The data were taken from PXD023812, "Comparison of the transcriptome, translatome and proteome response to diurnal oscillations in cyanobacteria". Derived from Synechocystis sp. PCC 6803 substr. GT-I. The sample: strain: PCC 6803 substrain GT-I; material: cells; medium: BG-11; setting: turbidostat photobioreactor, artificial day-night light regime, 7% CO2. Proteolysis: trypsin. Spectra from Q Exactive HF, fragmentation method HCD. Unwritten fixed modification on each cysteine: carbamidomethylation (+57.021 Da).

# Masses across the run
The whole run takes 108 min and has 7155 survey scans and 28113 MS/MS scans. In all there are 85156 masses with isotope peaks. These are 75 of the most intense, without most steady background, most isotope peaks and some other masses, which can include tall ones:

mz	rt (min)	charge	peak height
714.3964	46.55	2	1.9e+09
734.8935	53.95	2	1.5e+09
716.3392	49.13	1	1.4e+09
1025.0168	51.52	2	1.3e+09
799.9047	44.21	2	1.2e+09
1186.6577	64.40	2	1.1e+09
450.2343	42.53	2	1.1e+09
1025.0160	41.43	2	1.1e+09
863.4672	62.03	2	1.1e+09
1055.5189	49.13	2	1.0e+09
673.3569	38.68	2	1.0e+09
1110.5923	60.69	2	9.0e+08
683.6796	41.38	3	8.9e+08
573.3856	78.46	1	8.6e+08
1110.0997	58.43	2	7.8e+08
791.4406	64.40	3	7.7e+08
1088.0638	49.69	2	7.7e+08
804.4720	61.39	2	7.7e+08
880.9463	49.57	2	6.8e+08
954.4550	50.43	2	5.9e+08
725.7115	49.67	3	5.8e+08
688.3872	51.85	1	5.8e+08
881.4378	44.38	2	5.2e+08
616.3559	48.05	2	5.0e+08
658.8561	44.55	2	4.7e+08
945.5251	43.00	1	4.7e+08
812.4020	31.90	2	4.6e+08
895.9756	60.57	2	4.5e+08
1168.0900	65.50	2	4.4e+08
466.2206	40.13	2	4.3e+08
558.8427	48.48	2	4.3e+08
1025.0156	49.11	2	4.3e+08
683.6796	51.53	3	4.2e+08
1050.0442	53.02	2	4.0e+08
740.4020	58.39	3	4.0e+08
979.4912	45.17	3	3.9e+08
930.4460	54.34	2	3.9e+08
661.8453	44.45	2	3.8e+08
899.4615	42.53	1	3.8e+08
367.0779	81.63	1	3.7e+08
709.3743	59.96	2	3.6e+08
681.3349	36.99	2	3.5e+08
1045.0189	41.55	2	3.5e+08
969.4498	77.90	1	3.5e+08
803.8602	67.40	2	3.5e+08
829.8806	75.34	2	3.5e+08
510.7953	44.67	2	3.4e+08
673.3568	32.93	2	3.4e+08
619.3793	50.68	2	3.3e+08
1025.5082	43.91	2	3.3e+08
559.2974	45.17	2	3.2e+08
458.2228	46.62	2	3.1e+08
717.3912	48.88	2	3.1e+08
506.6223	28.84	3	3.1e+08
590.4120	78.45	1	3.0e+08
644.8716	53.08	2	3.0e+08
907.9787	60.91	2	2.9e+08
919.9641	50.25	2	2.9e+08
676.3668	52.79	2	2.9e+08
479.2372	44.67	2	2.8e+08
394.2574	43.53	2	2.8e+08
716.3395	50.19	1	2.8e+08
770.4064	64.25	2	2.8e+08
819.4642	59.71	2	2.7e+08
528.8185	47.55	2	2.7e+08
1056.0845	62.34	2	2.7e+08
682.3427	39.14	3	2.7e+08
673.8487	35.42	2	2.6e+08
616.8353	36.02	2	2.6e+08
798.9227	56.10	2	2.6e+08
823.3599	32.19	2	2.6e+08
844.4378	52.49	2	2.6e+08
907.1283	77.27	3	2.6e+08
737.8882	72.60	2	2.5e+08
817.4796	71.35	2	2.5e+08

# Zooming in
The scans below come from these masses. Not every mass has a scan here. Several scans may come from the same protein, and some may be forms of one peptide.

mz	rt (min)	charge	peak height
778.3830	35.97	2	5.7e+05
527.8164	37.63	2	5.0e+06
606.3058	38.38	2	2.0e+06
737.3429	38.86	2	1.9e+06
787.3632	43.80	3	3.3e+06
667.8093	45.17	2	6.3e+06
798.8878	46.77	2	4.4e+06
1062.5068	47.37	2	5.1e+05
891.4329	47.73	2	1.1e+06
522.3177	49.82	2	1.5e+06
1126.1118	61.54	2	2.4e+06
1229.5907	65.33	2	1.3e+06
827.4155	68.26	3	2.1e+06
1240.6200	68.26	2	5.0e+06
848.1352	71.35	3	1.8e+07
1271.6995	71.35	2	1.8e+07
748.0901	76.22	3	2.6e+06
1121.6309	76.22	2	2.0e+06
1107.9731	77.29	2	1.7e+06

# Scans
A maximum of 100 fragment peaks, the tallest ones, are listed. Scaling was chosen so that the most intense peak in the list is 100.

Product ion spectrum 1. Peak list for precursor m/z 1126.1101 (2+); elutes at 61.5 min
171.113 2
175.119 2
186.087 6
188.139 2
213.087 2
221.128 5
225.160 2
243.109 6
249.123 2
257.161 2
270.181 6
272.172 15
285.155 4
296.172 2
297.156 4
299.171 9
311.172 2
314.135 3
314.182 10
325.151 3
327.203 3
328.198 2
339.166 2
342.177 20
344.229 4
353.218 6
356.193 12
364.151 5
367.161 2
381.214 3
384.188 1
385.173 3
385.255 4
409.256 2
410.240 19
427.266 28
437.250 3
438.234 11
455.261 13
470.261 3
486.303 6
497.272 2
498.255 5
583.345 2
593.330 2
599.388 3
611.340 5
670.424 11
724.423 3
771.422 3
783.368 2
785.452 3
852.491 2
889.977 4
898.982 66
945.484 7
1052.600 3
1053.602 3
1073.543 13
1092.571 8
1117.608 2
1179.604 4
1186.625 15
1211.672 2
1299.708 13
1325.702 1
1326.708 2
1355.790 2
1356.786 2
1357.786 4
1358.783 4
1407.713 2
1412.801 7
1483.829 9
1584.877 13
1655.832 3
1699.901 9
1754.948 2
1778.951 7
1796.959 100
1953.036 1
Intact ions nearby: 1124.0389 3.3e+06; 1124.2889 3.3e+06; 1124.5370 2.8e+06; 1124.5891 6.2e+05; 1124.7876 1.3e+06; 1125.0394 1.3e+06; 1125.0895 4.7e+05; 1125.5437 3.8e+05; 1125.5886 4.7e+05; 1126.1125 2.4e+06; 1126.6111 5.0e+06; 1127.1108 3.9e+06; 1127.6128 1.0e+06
Suggested sequence: IGQGVPN(deam)TALLLQCDALTLPR
Probability correct: 99%
Lower-ranked matches: none found
From: Slr1506 protein (slr1506, P73946)
Ion assignments: 171.113 = b2, 175.119 = y1, 186.087 = internal GQ, 213.087 = internal PN(deam), 243.109 = internal GQG, 272.172 = y2, 285.155 = internal QGV, 299.171 = b3, 314.135 = internal PN(deam)T, 328.198 = a4, 339.166 = b4-NH3, 342.177 = internal GQGV, 356.193 = b4, 385.173 = internal PN(deam)TA, 385.255 = y3, 427.266 = a5, 437.250 = b5-H2O, 438.234 = b5-NH3, 455.261 = b5, 486.303 = y4, 498.255 = internal PN(deam)TAL, 599.388 = y5, 611.340 = internal PN(deam)TALL, 670.424 = y6, 785.452 = y7, 889.977 = y16-H2O^2, 898.982 = y16^2, 945.484 = y8, 1073.543 = y9, 1186.625 = y10, 1299.708 = y11, 1412.801 = y12, 1483.829 = y13, 1584.877 = y14, 1699.901 = y15, 1778.951 = y16-H2O, 1796.959 = y16, 1953.036 = y18

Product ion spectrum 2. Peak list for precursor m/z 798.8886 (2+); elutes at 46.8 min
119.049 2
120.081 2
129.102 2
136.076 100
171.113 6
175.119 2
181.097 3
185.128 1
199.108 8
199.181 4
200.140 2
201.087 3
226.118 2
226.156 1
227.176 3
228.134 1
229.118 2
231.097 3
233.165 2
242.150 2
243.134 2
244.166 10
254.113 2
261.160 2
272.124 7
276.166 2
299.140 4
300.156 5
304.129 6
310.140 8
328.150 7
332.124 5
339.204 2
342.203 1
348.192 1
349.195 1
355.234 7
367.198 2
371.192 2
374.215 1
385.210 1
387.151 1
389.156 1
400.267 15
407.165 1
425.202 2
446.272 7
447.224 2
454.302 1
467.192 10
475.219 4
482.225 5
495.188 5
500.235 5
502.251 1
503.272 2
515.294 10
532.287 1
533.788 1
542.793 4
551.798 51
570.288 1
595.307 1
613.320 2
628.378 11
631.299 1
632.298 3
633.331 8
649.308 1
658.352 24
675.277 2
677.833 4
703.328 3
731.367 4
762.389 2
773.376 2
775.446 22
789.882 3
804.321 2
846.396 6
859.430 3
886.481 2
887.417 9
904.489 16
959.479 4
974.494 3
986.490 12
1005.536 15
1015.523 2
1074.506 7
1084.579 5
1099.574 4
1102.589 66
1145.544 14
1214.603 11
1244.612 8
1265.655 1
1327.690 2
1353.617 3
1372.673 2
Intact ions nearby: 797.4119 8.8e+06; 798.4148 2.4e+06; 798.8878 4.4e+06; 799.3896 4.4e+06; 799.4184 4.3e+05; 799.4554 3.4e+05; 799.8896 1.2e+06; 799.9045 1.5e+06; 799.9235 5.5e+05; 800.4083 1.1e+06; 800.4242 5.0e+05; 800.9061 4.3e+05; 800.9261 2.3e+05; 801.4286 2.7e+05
Suggested sequence: (pyro)-QGYYPTEFIDRPK
Probability correct: 99%
Lower-ranked matches: none found
From: Slr1506 protein (slr1506, P73946)
Ion assignments: 120.081 = Imm-F, 129.102 = y1-H2O, 136.076 = Imm-Y, 171.113 = internal PT-CO, 181.097 = internal PT-H2O, 199.108 = internal PT, 226.156 = y2-H2O, 229.118 = internal ID, 231.097 = internal TE, 233.165 = internal FI-CO, 244.166 = y2, 261.160 = internal FI, 304.129 = a3, 310.140 = internal PTE-H2O, 328.150 = internal PTE, 332.124 = b3, 400.267 = y3, 467.192 = a4, 475.219 = internal PTEF, 495.188 = b4, 503.272 = y8^2, 515.294 = y4, 532.287 = internal FIDR, 542.793 = y9-H2O^2, 551.798 = y9^2, 628.378 = y5, 633.331 = y10^2, 675.277 = b6-H2O, 703.328 = internal PTEFID, 775.446 = y6, 789.882 = precursor-H2O^2, 804.321 = b7-H2O, 886.481 = y7-H2O, 904.489 = y7, 1005.536 = y8, 1084.579 = y9-H2O, 1102.589 = y9, 1265.655 = y10, 1353.617 = b11

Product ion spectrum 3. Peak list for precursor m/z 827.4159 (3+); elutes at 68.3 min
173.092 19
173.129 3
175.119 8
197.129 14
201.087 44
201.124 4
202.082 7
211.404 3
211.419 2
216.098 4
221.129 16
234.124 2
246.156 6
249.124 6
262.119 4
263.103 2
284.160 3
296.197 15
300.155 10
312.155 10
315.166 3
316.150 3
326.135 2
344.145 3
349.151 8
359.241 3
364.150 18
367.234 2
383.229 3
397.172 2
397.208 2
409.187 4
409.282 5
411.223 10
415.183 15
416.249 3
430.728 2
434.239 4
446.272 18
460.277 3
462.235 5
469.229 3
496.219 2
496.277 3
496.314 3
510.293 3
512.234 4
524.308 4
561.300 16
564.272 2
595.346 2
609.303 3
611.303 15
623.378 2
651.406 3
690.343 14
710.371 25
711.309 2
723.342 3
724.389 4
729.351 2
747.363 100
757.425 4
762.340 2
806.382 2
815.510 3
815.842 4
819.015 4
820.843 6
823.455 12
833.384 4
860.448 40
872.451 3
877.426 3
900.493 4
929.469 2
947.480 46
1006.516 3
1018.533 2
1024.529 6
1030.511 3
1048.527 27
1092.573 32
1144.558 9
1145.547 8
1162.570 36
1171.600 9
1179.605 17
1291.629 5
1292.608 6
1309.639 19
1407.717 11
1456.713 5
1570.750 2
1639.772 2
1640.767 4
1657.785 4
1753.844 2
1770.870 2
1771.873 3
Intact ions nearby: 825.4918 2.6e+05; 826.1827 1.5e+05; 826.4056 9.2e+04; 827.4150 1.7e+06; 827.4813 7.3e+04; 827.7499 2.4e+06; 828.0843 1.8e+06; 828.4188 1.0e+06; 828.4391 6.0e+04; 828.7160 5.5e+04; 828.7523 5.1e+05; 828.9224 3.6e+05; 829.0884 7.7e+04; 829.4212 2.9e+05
Suggested sequence: AEVDPVVLSNFFNTSLGEDSLAR
Probability correct: 99%
Lower-ranked matches: none found
From: Slr1506 protein (slr1506, P73946)
Ion assignments: 173.092 = a2, 173.129 = internal LS-CO, 175.119 = y1, 197.129 = internal PV, 201.087 = b2, 201.124 = internal LS, 202.082 = internal SN, 216.098 = internal NT, 234.124 = internal NF-CO, 246.156 = y2, 262.119 = internal NF, 296.197 = internal PVV, 300.155 = b3, 312.155 = internal VDP, 315.166 = internal LSN, 316.150 = internal DSL, 326.135 = internal EVD-H2O, 344.145 = internal EVD, 349.151 = internal SNF, 359.241 = y3, 397.172 = b4-H2O, 409.187 = internal NFF, 409.282 = internal PVVL, 411.223 = internal VDPV, 415.183 = b4, 430.728 = y8^2, 446.272 = y4, 462.235 = internal LSNF, 496.219 = internal SNFF, 496.314 = internal PVVLS, 512.234 = b5, 561.300 = y5, 611.303 = b6, 690.343 = y6, 710.371 = b7, 729.351 = y7-H2O, 747.363 = y7, 823.455 = b8, 860.448 = y8, 877.426 = y16-NH3^2, 929.469 = y9-H2O, 947.480 = y9, 1006.516 = b10-H2O, 1024.529 = b10, 1030.511 = y10-H2O, 1048.527 = y10, 1144.558 = y11-H2O, 1145.547 = y11-NH3, 1162.570 = y11, 1171.600 = b11, 1291.629 = y12-H2O, 1292.608 = y12-NH3, 1309.639 = y12, 1456.713 = y13, 1570.750 = y14, 1639.772 = y15-H2O, 1640.767 = y15-NH3, 1657.785 = y15, 1753.844 = y16-NH3, 1770.870 = y16, 1771.873 = y16 M+1

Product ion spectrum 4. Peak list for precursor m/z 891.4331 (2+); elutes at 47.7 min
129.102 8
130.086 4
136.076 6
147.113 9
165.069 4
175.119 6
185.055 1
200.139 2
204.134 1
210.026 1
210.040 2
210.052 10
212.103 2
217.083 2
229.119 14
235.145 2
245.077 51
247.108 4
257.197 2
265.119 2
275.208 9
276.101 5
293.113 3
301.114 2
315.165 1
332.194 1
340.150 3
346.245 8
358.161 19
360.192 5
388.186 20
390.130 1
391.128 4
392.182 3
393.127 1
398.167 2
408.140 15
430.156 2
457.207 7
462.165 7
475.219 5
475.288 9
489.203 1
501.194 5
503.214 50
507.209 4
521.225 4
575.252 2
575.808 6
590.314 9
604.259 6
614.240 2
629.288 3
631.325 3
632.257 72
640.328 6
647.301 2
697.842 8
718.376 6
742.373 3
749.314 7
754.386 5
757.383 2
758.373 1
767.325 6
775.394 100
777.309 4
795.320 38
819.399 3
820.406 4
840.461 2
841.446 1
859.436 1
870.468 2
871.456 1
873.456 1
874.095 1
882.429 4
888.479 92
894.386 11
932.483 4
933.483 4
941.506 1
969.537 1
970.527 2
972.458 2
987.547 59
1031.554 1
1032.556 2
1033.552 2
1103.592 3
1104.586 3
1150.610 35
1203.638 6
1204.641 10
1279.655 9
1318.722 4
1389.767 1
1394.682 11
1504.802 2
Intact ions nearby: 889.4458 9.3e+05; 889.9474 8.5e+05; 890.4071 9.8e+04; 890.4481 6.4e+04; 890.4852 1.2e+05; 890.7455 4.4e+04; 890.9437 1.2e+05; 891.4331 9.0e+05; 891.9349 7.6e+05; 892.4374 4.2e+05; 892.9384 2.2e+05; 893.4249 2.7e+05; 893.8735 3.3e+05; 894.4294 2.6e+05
Suggested sequence: (pyro)-QYLDEYVIGQDEAKK
Probability correct: 99%
Lower-ranked matches: none found
From: ATP-dependent Clp protease ATP-binding subunit ClpX (clpX, Q55510)
Ion assignments: 129.102 = y1-H2O, 130.086 = y1-NH3, 136.076 = Imm-Y, 147.113 = y1, 200.139 = internal AK, 217.083 = internal DE-CO, 229.119 = internal LD, 245.077 = internal DE, 247.108 = a2, 257.197 = y2-H2O, 265.119 = internal EY-CO, 275.208 = y2, 293.113 = internal EY, 301.114 = internal GQD, 340.150 = internal LDE-H2O, 346.245 = y3, 358.161 = internal LDE, 360.192 = a3, 388.186 = b3, 390.130 = internal DEY-H2O, 392.182 = internal YLD, 408.140 = internal DEY, 430.156 = internal GQDE, 475.219 = a4, 475.288 = y4, 503.214 = b4, 507.209 = internal DEYV, 521.225 = internal YLDE, 575.808 = y10^2, 590.314 = y5, 604.259 = a5, 614.240 = b5-H2O, 631.325 = y11-H2O^2, 632.257 = b5, 640.328 = y11^2, 697.842 = y12^2, 718.376 = y6, 754.386 = y13^2, 757.383 = y7-H2O, 758.373 = y7-NH3, 767.325 = a6, 775.394 = y7, 777.309 = b6-H2O, 795.320 = b6, 870.468 = y8-H2O, 871.456 = y8-NH3, 882.429 = precursor-H2O^2, 888.479 = y8, 894.386 = b7, 969.537 = y9-H2O, 970.527 = y9-NH3, 987.547 = y9, 1150.610 = y10, 1279.655 = y11, 1394.682 = y12

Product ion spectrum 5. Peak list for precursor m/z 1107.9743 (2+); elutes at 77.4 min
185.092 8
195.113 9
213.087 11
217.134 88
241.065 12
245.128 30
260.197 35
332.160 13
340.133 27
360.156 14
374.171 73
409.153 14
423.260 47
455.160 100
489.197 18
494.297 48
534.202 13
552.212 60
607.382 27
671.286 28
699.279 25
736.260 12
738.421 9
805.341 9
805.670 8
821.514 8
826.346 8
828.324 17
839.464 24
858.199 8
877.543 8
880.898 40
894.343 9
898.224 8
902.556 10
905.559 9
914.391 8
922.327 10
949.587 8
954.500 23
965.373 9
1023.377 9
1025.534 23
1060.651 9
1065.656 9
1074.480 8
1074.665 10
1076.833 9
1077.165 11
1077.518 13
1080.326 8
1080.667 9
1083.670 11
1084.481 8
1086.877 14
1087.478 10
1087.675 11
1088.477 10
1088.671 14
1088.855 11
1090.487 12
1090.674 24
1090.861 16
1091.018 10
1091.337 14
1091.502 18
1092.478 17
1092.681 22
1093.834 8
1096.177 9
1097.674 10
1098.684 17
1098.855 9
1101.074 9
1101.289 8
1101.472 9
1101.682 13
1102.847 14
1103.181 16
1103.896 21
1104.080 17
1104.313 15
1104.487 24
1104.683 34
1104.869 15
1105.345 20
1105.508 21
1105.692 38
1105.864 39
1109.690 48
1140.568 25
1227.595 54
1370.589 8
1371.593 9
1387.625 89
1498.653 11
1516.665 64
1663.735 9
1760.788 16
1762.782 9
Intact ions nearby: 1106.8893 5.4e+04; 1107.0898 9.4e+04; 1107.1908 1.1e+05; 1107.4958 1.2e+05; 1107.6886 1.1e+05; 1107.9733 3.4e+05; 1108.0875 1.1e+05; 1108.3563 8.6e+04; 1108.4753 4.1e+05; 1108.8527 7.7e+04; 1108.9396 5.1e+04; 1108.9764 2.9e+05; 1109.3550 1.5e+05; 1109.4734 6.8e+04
Suggested sequence: unknown

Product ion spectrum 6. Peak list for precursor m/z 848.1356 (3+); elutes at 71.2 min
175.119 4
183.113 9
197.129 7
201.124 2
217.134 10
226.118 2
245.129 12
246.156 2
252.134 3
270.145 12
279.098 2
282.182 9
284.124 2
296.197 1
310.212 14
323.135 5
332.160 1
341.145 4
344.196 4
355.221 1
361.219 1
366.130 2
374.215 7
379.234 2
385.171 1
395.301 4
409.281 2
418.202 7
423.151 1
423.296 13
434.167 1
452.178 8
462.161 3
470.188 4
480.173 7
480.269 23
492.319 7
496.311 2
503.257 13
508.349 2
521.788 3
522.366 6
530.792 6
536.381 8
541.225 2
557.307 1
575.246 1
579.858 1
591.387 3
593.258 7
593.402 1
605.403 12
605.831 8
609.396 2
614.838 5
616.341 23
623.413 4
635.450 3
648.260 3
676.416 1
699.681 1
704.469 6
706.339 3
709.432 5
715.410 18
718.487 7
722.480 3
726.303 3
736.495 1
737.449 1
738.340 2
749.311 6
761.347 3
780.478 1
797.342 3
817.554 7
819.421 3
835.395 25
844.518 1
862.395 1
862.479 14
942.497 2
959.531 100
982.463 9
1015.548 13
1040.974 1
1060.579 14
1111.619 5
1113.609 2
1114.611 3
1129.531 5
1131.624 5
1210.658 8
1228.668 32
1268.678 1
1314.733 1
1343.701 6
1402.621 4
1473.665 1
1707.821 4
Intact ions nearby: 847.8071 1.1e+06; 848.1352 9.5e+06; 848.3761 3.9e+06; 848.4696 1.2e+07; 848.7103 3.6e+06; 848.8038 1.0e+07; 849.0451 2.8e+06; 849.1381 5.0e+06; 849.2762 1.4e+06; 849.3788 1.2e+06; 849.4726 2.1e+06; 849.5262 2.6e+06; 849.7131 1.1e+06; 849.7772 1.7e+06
Suggested sequence: VTVPVLLLGGSYDPATPFVLEQAR
Probability correct: 99%
Lower-ranked matches: none found
From: Slr1506 protein (slr1506, P73946)
Ion assignments: 175.119 = y1, 183.113 = b2-H2O, 197.129 = internal VP, 201.124 = b2, 217.134 = internal PF-CO, 245.129 = internal PF, 246.156 = y2, 252.134 = y4^2, 270.145 = internal PAT, 279.098 = internal YD, 282.182 = b3-H2O, 284.124 = internal DPA, 296.197 = internal VPV, 310.212 = internal PVL, 344.196 = internal PFV, 366.130 = internal SYD, 374.215 = y3, 379.234 = b4-H2O, 385.171 = internal DPAT, 409.281 = internal VPVL, 423.151 = internal GSYD, 423.296 = internal PVLL, 480.269 = y8^2, 496.311 = b5, 503.257 = y4, 521.788 = y9-H2O^2, 530.792 = y9^2, 536.381 = internal PVLLL, 557.307 = y10-H2O^2, 591.387 = b6-H2O, 593.402 = internal PVLLLG, 605.831 = y11-H2O^2, 609.396 = b6, 614.838 = y11^2, 616.341 = y5, 704.469 = b7-H2O, 715.410 = y6, 722.480 = b7, 817.554 = b8-H2O, 862.479 = y7, 942.497 = y8-NH3, 959.531 = y8, 1060.579 = y9, 1113.609 = y10-H2O, 1131.624 = y10, 1210.658 = y11-H2O, 1228.668 = y11, 1314.733 = b13, 1343.701 = y12, 1707.821 = y16

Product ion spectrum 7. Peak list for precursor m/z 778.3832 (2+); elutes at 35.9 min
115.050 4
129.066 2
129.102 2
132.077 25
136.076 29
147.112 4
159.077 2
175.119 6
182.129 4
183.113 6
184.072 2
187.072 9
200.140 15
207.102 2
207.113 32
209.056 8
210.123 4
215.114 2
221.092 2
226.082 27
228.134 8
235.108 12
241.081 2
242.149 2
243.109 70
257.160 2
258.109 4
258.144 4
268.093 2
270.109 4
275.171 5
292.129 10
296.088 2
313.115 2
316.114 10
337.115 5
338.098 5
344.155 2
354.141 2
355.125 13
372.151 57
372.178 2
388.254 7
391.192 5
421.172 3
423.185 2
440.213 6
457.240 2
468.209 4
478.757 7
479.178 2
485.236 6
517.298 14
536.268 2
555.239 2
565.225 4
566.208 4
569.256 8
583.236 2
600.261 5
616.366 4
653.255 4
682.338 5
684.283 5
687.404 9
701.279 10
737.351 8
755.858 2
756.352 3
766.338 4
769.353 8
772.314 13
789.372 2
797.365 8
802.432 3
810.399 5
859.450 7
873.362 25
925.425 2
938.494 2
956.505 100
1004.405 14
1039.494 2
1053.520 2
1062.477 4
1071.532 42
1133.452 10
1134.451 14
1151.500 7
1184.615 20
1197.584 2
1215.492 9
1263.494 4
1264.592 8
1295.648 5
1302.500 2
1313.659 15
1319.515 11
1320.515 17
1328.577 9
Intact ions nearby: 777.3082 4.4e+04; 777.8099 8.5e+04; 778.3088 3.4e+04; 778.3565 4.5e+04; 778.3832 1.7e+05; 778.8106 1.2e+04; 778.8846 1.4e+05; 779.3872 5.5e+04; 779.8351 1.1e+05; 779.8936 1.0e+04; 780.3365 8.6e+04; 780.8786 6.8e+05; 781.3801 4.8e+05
Suggested sequence: NQEIDPGDAVELQK
Probability correct: 99%
Lower-ranked matches: none found
From: ATP-dependent Clp protease ATP-binding subunit ClpX (clpX, Q55510)
Ion assignments: 129.102 = y1-H2O, 147.112 = y1, 159.077 = internal DA-CO, 187.072 = internal DA, 215.114 = a2, 226.082 = b2-NH3, 242.149 = internal LQ, 243.109 = b2, 257.160 = y2-H2O, 258.109 = internal QE, 258.144 = y2-NH3, 270.109 = internal DPG, 275.171 = y2, 344.155 = a3, 354.141 = b3-H2O, 355.125 = b3-NH3, 372.151 = b3, 388.254 = y3, 440.213 = internal PGDAV, 457.240 = a4, 468.209 = b4-NH3, 478.757 = y9^2, 485.236 = b4, 517.298 = y4, 536.268 = y10^2, 569.256 = internal PGDAVE, 583.236 = b5-NH3, 600.261 = b5, 616.366 = y5, 687.404 = y6, 802.432 = y7, 859.450 = y8, 938.494 = y9-H2O, 956.505 = y9, 1053.520 = y10-H2O, 1071.532 = y10, 1184.615 = y11, 1295.648 = y12-H2O, 1313.659 = y12
Another precursor seems to contribute: QVLGNDYIM(ox)DSER (2+), giving 175.119 = y1, 228.134 = b2, 391.192 = y3, 653.255 = y5, 766.338 = y6, 1215.492 = y10, 1328.577 = y11

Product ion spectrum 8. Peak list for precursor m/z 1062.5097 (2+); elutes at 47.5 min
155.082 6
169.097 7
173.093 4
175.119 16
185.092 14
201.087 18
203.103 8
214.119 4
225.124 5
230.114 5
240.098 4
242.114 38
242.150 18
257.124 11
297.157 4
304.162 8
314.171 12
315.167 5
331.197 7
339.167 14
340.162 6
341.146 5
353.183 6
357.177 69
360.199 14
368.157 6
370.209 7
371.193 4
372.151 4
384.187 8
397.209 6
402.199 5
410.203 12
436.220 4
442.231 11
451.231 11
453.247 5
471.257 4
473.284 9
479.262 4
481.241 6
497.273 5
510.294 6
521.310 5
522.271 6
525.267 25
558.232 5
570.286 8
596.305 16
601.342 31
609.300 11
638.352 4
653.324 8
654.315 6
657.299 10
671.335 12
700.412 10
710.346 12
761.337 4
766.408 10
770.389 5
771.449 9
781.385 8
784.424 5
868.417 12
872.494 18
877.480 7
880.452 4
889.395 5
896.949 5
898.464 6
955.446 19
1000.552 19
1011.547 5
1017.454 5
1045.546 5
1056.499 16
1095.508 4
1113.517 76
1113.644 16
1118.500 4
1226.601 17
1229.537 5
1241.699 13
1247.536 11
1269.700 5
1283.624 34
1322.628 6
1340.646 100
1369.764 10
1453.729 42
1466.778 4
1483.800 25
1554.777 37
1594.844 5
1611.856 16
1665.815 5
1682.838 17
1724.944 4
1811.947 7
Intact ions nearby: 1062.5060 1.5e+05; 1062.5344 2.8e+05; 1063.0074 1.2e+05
Suggested sequence: LMEMQQQQTEPAIAPAPGSP
Probability correct: 90%
Lower-ranked matches: none found
From: Sll0761 protein (sll0761, Q55617)
Ion assignments: 185.092 = y2-H2O, 203.103 = y2, 242.114 = y3-H2O, 339.167 = y4-H2O, 357.177 = y4, 410.203 = y5-H2O, 525.267 = y6, 596.305 = y7, 761.337 = b6, 877.480 = y10, 889.395 = b7, 1017.454 = b8, 1118.500 = b9, 1229.537 = b10-H2O, 1247.536 = b10

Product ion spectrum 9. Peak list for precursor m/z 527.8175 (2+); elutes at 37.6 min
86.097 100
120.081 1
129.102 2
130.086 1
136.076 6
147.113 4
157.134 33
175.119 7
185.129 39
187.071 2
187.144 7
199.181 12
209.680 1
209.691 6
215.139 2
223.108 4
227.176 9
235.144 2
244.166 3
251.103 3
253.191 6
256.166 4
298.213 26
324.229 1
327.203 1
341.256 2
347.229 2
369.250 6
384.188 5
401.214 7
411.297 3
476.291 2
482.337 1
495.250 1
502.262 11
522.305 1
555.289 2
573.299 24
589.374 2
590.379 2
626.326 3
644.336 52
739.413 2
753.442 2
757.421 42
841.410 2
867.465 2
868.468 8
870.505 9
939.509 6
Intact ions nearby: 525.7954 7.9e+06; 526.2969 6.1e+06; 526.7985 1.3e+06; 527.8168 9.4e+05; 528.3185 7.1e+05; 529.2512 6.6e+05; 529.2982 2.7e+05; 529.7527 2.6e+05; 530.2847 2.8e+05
Suggested sequence: ALILAATPER
Probability correct: 99%
Lower-ranked matches: none found
From: Slr0731 protein (slr0731, P72675)
Ion assignments: 86.097 = Imm-L/I, 157.134 = a2, 175.119 = y1, 185.129 = b2, 199.181 = internal LI-CO, 227.176 = internal LI, 256.166 = internal LAA, 298.213 = b3, 369.250 = internal ILAA, 384.188 = y3-NH3, 401.214 = y3, 411.297 = b4, 482.337 = b5, 502.262 = y4, 555.289 = y5-H2O, 573.299 = y5, 626.326 = y6-H2O, 644.336 = y6, 739.413 = y7-H2O, 757.421 = y7, 870.505 = y8

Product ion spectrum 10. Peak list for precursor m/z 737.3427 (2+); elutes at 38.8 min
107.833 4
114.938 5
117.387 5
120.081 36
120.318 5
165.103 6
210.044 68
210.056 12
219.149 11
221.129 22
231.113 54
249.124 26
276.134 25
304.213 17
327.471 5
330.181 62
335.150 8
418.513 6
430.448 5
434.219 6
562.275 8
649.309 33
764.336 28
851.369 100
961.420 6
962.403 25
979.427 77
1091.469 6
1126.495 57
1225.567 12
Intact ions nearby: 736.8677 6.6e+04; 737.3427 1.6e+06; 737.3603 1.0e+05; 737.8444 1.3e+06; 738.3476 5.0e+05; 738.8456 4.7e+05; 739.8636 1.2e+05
Suggested sequence: FTVFQSDSGAVCR
Probability correct: 99%
Lower-ranked matches: none found
From: Sll1837 protein (sll1837, P73107)
Ion assignments: 120.081 = Imm-F, 221.129 = a2, 231.113 = b2-H2O, 249.124 = b2, 276.134 = internal FQ, 330.181 = b3-H2O, 335.150 = y2, 434.219 = y3, 562.275 = y5, 649.309 = y6, 764.336 = y7, 851.369 = y8, 961.420 = y9-H2O, 962.403 = y9-NH3, 979.427 = y9, 1126.495 = y10, 1225.567 = y11

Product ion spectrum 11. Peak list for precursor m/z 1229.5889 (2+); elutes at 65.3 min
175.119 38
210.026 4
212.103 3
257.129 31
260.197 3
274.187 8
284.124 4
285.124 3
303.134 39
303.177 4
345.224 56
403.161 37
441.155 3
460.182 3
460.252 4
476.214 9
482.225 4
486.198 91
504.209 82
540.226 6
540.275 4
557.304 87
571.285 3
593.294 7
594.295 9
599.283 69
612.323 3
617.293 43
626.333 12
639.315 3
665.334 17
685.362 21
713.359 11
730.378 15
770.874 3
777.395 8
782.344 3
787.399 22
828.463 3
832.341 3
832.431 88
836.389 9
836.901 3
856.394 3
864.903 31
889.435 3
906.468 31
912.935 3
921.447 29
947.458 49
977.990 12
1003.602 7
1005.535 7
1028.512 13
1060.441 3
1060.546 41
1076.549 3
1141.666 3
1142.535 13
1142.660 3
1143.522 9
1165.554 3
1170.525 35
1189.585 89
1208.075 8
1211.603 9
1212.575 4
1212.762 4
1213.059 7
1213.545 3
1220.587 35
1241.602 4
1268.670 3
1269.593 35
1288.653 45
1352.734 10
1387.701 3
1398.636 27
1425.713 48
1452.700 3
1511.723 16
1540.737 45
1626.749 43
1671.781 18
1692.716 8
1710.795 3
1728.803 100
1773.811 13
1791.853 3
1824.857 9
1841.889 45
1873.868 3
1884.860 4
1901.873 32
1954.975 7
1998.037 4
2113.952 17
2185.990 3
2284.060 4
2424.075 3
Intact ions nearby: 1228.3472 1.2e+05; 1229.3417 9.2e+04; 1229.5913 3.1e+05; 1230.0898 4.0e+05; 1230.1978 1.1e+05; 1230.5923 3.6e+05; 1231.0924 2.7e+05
Suggested sequence: (pyro)-QYQTLLGMDHVELDFQPDAVR
Probability correct: 99%
Lower-ranked matches: none found
From: ATP-dependent Clp protease ATP-binding subunit ClpX (clpX, Q55510)
Ion assignments: 175.119 = y1, 274.187 = y2, 284.124 = internal PDA, 345.224 = y3, 403.161 = b3, 441.155 = internal GMDH, 460.252 = y4, 476.214 = a4, 486.198 = b4-H2O, 504.209 = b4, 540.275 = y5-NH3, 557.304 = y5, 599.283 = b5-H2O, 617.293 = b5, 685.362 = y6, 713.359 = y12^2, 730.378 = b6, 770.874 = y13^2, 787.399 = b7, 832.431 = y7, 836.389 = y14^2, 856.394 = y15-NH3^2, 864.903 = y15^2, 912.935 = y16-NH3^2, 921.447 = y16^2, 947.458 = y8, 977.990 = y17^2, 1028.512 = y18^2, 1060.546 = y9, 1142.535 = b20^2, 1165.554 = y20-NH3^2, 1170.525 = b10, 1189.585 = y10, 1220.587 = precursor-H2O^2, 1241.602 = a11, 1269.593 = b11, 1288.653 = y11, 1398.636 = b12, 1425.713 = y12, 1511.723 = b13, 1540.737 = y13, 1626.749 = b14, 1671.781 = y14, 1710.795 = y15-H2O, 1728.803 = y15, 1773.811 = b15, 1824.857 = y16-NH3, 1841.889 = y16, 1873.868 = a16, 1884.860 = b16-NH3, 1901.873 = b16, 1954.975 = y17, 2113.952 = b18, 2284.060 = b20

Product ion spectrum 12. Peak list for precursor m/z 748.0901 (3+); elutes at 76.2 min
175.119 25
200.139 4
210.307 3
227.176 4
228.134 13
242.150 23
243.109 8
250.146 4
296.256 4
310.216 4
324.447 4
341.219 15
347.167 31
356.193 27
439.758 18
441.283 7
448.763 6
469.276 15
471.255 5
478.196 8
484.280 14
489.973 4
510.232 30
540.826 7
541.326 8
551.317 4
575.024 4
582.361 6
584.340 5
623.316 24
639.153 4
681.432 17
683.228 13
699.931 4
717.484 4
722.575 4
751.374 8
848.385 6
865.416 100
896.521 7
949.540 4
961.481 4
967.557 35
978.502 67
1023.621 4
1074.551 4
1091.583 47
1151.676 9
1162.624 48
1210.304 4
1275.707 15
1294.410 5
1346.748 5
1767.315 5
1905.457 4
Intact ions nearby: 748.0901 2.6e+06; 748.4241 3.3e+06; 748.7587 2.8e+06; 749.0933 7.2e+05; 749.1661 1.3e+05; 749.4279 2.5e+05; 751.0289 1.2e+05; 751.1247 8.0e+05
Suggested sequence: LQNILVGSAAIAILNQLYGDR
Probability correct: 99%
Lower-ranked matches: none found
From: Slr0731 protein (slr0731, P72675)
Ion assignments: 175.119 = y1, 200.139 = internal NI-CO, 227.176 = internal IL, 228.134 = internal NI, 242.150 = b2, 243.109 = internal QN, 341.219 = internal NIL, 347.167 = y3, 356.193 = b3, 441.283 = a4, 469.276 = b4, 510.232 = y4, 582.361 = b5, 623.316 = y5, 681.432 = b6, 751.374 = y6, 848.385 = y7-NH3, 865.416 = y7, 896.521 = b9, 949.540 = b10-H2O, 961.481 = y8-NH3, 967.557 = b10, 978.502 = y8, 1074.551 = y9-NH3, 1091.583 = y9, 1151.676 = b12, 1162.624 = y10, 1275.707 = y11, 1346.748 = y12

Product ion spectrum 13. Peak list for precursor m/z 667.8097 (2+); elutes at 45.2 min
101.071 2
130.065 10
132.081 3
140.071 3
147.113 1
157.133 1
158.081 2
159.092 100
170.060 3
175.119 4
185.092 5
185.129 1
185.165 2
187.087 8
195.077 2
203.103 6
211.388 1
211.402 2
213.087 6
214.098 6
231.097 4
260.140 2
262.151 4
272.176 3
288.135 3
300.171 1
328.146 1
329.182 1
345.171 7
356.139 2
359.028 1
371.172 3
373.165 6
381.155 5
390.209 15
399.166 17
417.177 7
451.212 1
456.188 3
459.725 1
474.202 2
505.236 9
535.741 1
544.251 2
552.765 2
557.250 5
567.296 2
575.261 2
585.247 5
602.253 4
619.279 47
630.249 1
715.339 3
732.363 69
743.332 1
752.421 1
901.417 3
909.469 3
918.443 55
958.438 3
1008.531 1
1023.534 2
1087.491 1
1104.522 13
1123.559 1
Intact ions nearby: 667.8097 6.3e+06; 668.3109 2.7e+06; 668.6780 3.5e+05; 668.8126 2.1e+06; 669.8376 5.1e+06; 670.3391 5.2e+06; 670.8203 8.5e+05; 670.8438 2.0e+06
Suggested sequence: ETWWLNDQSR
Probability correct: 99%
Lower-ranked matches: none found
From: Slr1506 protein (slr1506, P73946)
Ion assignments: 101.071 = Imm-Q, 159.092 = Imm-W, 175.119 = y1, 203.103 = a2, 213.087 = b2-H2O, 231.097 = b2, 260.140 = internal TW-CO, 262.151 = y2, 272.176 = internal WL-CO, 288.135 = internal TW, 300.171 = internal WL, 345.171 = internal WW-CO, 373.165 = internal WW, 390.209 = y3, 399.166 = b3-H2O, 417.177 = b3, 451.212 = y7-NH3^2, 459.725 = y7^2, 505.236 = y4, 544.251 = y8-NH3^2, 552.765 = y8^2, 585.247 = b4-H2O, 602.253 = y5-NH3, 619.279 = y5, 715.339 = y6-NH3, 732.363 = y6, 901.417 = y7-NH3, 918.443 = y7, 1087.491 = y8-NH3, 1104.522 = y8

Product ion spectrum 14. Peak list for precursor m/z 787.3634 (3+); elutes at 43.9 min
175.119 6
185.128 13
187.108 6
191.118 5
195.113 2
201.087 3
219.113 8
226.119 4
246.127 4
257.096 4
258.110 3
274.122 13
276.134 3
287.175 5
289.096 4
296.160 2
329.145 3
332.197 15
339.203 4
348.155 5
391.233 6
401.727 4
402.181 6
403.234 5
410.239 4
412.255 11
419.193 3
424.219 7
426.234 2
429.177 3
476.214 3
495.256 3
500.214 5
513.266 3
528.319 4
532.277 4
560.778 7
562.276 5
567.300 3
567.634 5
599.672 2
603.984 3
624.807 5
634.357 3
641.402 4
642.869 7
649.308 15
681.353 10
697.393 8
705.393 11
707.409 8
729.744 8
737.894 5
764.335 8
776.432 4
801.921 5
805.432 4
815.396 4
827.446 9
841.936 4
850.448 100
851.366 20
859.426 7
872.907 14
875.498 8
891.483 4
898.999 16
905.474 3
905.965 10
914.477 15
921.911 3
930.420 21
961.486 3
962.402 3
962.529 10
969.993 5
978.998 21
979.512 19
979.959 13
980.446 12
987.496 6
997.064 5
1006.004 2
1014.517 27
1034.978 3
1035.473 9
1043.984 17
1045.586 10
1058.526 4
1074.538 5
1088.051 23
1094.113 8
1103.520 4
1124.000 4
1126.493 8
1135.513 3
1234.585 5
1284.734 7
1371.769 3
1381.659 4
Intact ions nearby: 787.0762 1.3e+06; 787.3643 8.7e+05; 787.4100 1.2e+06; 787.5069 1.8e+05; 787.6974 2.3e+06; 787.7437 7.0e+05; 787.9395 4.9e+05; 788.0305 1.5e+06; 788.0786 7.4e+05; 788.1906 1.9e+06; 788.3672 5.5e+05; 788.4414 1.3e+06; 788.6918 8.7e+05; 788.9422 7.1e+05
Against scan 10, this peptide measures about 886.40 Da heavier. Recurring here: scan 10's y5, y6, y7, y8 and y10. Moved by the same mass: scan 10's b2 to 1135.513 (b9 here).
Suggested sequence: LCQVN(deam)DRFTVFQSDSGAVCR
Probability correct: 99%
Lower-ranked matches: none found
From: Sll1837 protein (sll1837, P73107)
Ion assignments: 175.119 = y1, 246.127 = a2, 274.122 = b2, 402.181 = b3, 495.256 = internal FTVF, 562.276 = y5, 649.308 = y6, 764.335 = y7, 815.396 = y14^2, 851.366 = y8, 872.907 = y15^2, 921.911 = y16-NH3^2, 930.420 = y16^2, 962.402 = y9-NH3, 979.959 = y17^2, 1034.978 = y18-H2O^2, 1035.473 = y18-NH3^2, 1043.984 = y18^2, 1124.000 = y19^2, 1126.493 = y10, 1135.513 = b9, 1234.585 = b10, 1381.659 = b11

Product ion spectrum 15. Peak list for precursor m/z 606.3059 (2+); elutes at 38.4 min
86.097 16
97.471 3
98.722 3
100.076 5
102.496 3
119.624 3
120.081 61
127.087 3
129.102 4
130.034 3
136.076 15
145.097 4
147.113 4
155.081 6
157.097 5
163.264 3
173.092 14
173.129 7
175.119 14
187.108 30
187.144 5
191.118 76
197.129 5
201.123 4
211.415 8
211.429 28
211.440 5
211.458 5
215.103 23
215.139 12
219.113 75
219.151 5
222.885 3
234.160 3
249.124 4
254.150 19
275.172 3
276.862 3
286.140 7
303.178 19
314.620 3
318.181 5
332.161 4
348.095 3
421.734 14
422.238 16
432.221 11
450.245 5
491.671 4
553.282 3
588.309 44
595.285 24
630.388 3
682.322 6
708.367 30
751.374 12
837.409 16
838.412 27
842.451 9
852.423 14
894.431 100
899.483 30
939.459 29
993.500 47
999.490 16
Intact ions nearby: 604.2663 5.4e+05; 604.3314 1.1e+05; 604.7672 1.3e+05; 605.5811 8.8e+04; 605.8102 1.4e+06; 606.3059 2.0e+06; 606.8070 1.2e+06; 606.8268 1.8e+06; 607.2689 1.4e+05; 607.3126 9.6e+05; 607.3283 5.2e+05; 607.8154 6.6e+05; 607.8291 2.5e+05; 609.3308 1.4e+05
Suggested sequence: AFVGELYEQR
Probability correct: 99%
Lower-ranked matches: none found
From: Sll0854 protein (sll0854, P73746)
Ion assignments: 86.097 = Imm-L/I, 120.081 = Imm-F, 129.102 = internal VG-CO, 136.076 = Imm-Y, 157.097 = internal VG, 175.119 = y1, 191.118 = a2, 219.113 = b2, 286.140 = internal VGE, 303.178 = y2, 318.181 = b3, 432.221 = y3, 595.285 = y4, 708.367 = y5, 837.409 = y6, 894.431 = y7, 993.500 = y8

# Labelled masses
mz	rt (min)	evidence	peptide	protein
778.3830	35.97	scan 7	NQEIDPGDAVELQK	clpX
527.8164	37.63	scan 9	ALILAATPER	Slr0731 protein (P72675)
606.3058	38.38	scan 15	AFVGELYEQR	Sll0854 protein (P73746)
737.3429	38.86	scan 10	FTVFQSDSGAVCR	Sll1837 protein (P73107)
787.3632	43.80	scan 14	LCQVN(deam)DRFTVFQSDSGAVCR	Sll1837 protein (P73107)
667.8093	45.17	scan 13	ETWWLNDQSR	Slr1506 protein (P73946)
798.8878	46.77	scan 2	(pyro)-QGYYPTEFIDRPK	Slr1506 protein (P73946)
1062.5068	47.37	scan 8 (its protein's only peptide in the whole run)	LMEMQQQQTEPAIAPAPGSP	Sll0761 protein (Q55617) (rests on one peptide)
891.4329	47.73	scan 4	(pyro)-QYLDEYVIGQDEAKK	clpX
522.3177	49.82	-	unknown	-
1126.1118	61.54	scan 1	IGQGVPN(deam)TALLLQCDALTLPR	Slr1506 protein (P73946)
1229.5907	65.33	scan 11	(pyro)-QYQTLLGMDHVELDFQPDAVR	clpX
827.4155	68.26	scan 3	AEVDPVVLSNFFNTSLGEDSLAR	Slr1506 protein (P73946)
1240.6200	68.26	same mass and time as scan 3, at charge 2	AEVDPVVLSNFFNTSLGEDSLAR	Slr1506 protein (P73946)
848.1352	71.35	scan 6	VTVPVLLLGGSYDPATPFVLEQAR	Slr1506 protein (P73946)
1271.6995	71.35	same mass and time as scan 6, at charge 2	VTVPVLLLGGSYDPATPFVLEQAR	Slr1506 protein (P73946)
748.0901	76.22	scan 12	LQNILVGSAAIAILNQLYGDR	Slr0731 protein (P72675)
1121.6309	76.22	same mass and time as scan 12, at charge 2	LQNILVGSAAIAILNQLYGDR	Slr0731 protein (P72675)
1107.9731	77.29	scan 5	unknown	-

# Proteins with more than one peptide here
- Scans 1, 2, 3, 6 and 13: 5 peptides of Slr1506 protein (slr1506, P73946). These scans cover residues 134-156, 263-272, 344-356, 413-433 and 465-488 of its 622 residues.
- Scans 4, 7 and 11: 3 peptides of ATP-dependent Clp protease ATP-binding subunit ClpX (clpX, Q55510). These scans cover residues 88-102, 121-134 and 357-377 of its 445 residues.
- Scans 9 and 12: 2 peptides of Slr0731 protein (slr0731, P72675). These scans cover residues 285-305 and 308-317 of its 402 residues.
- Scans 10 and 14: 2 peptides of Sll1837 protein (sll1837, P73107). These scans cover residues 102-121 of its 145 residues.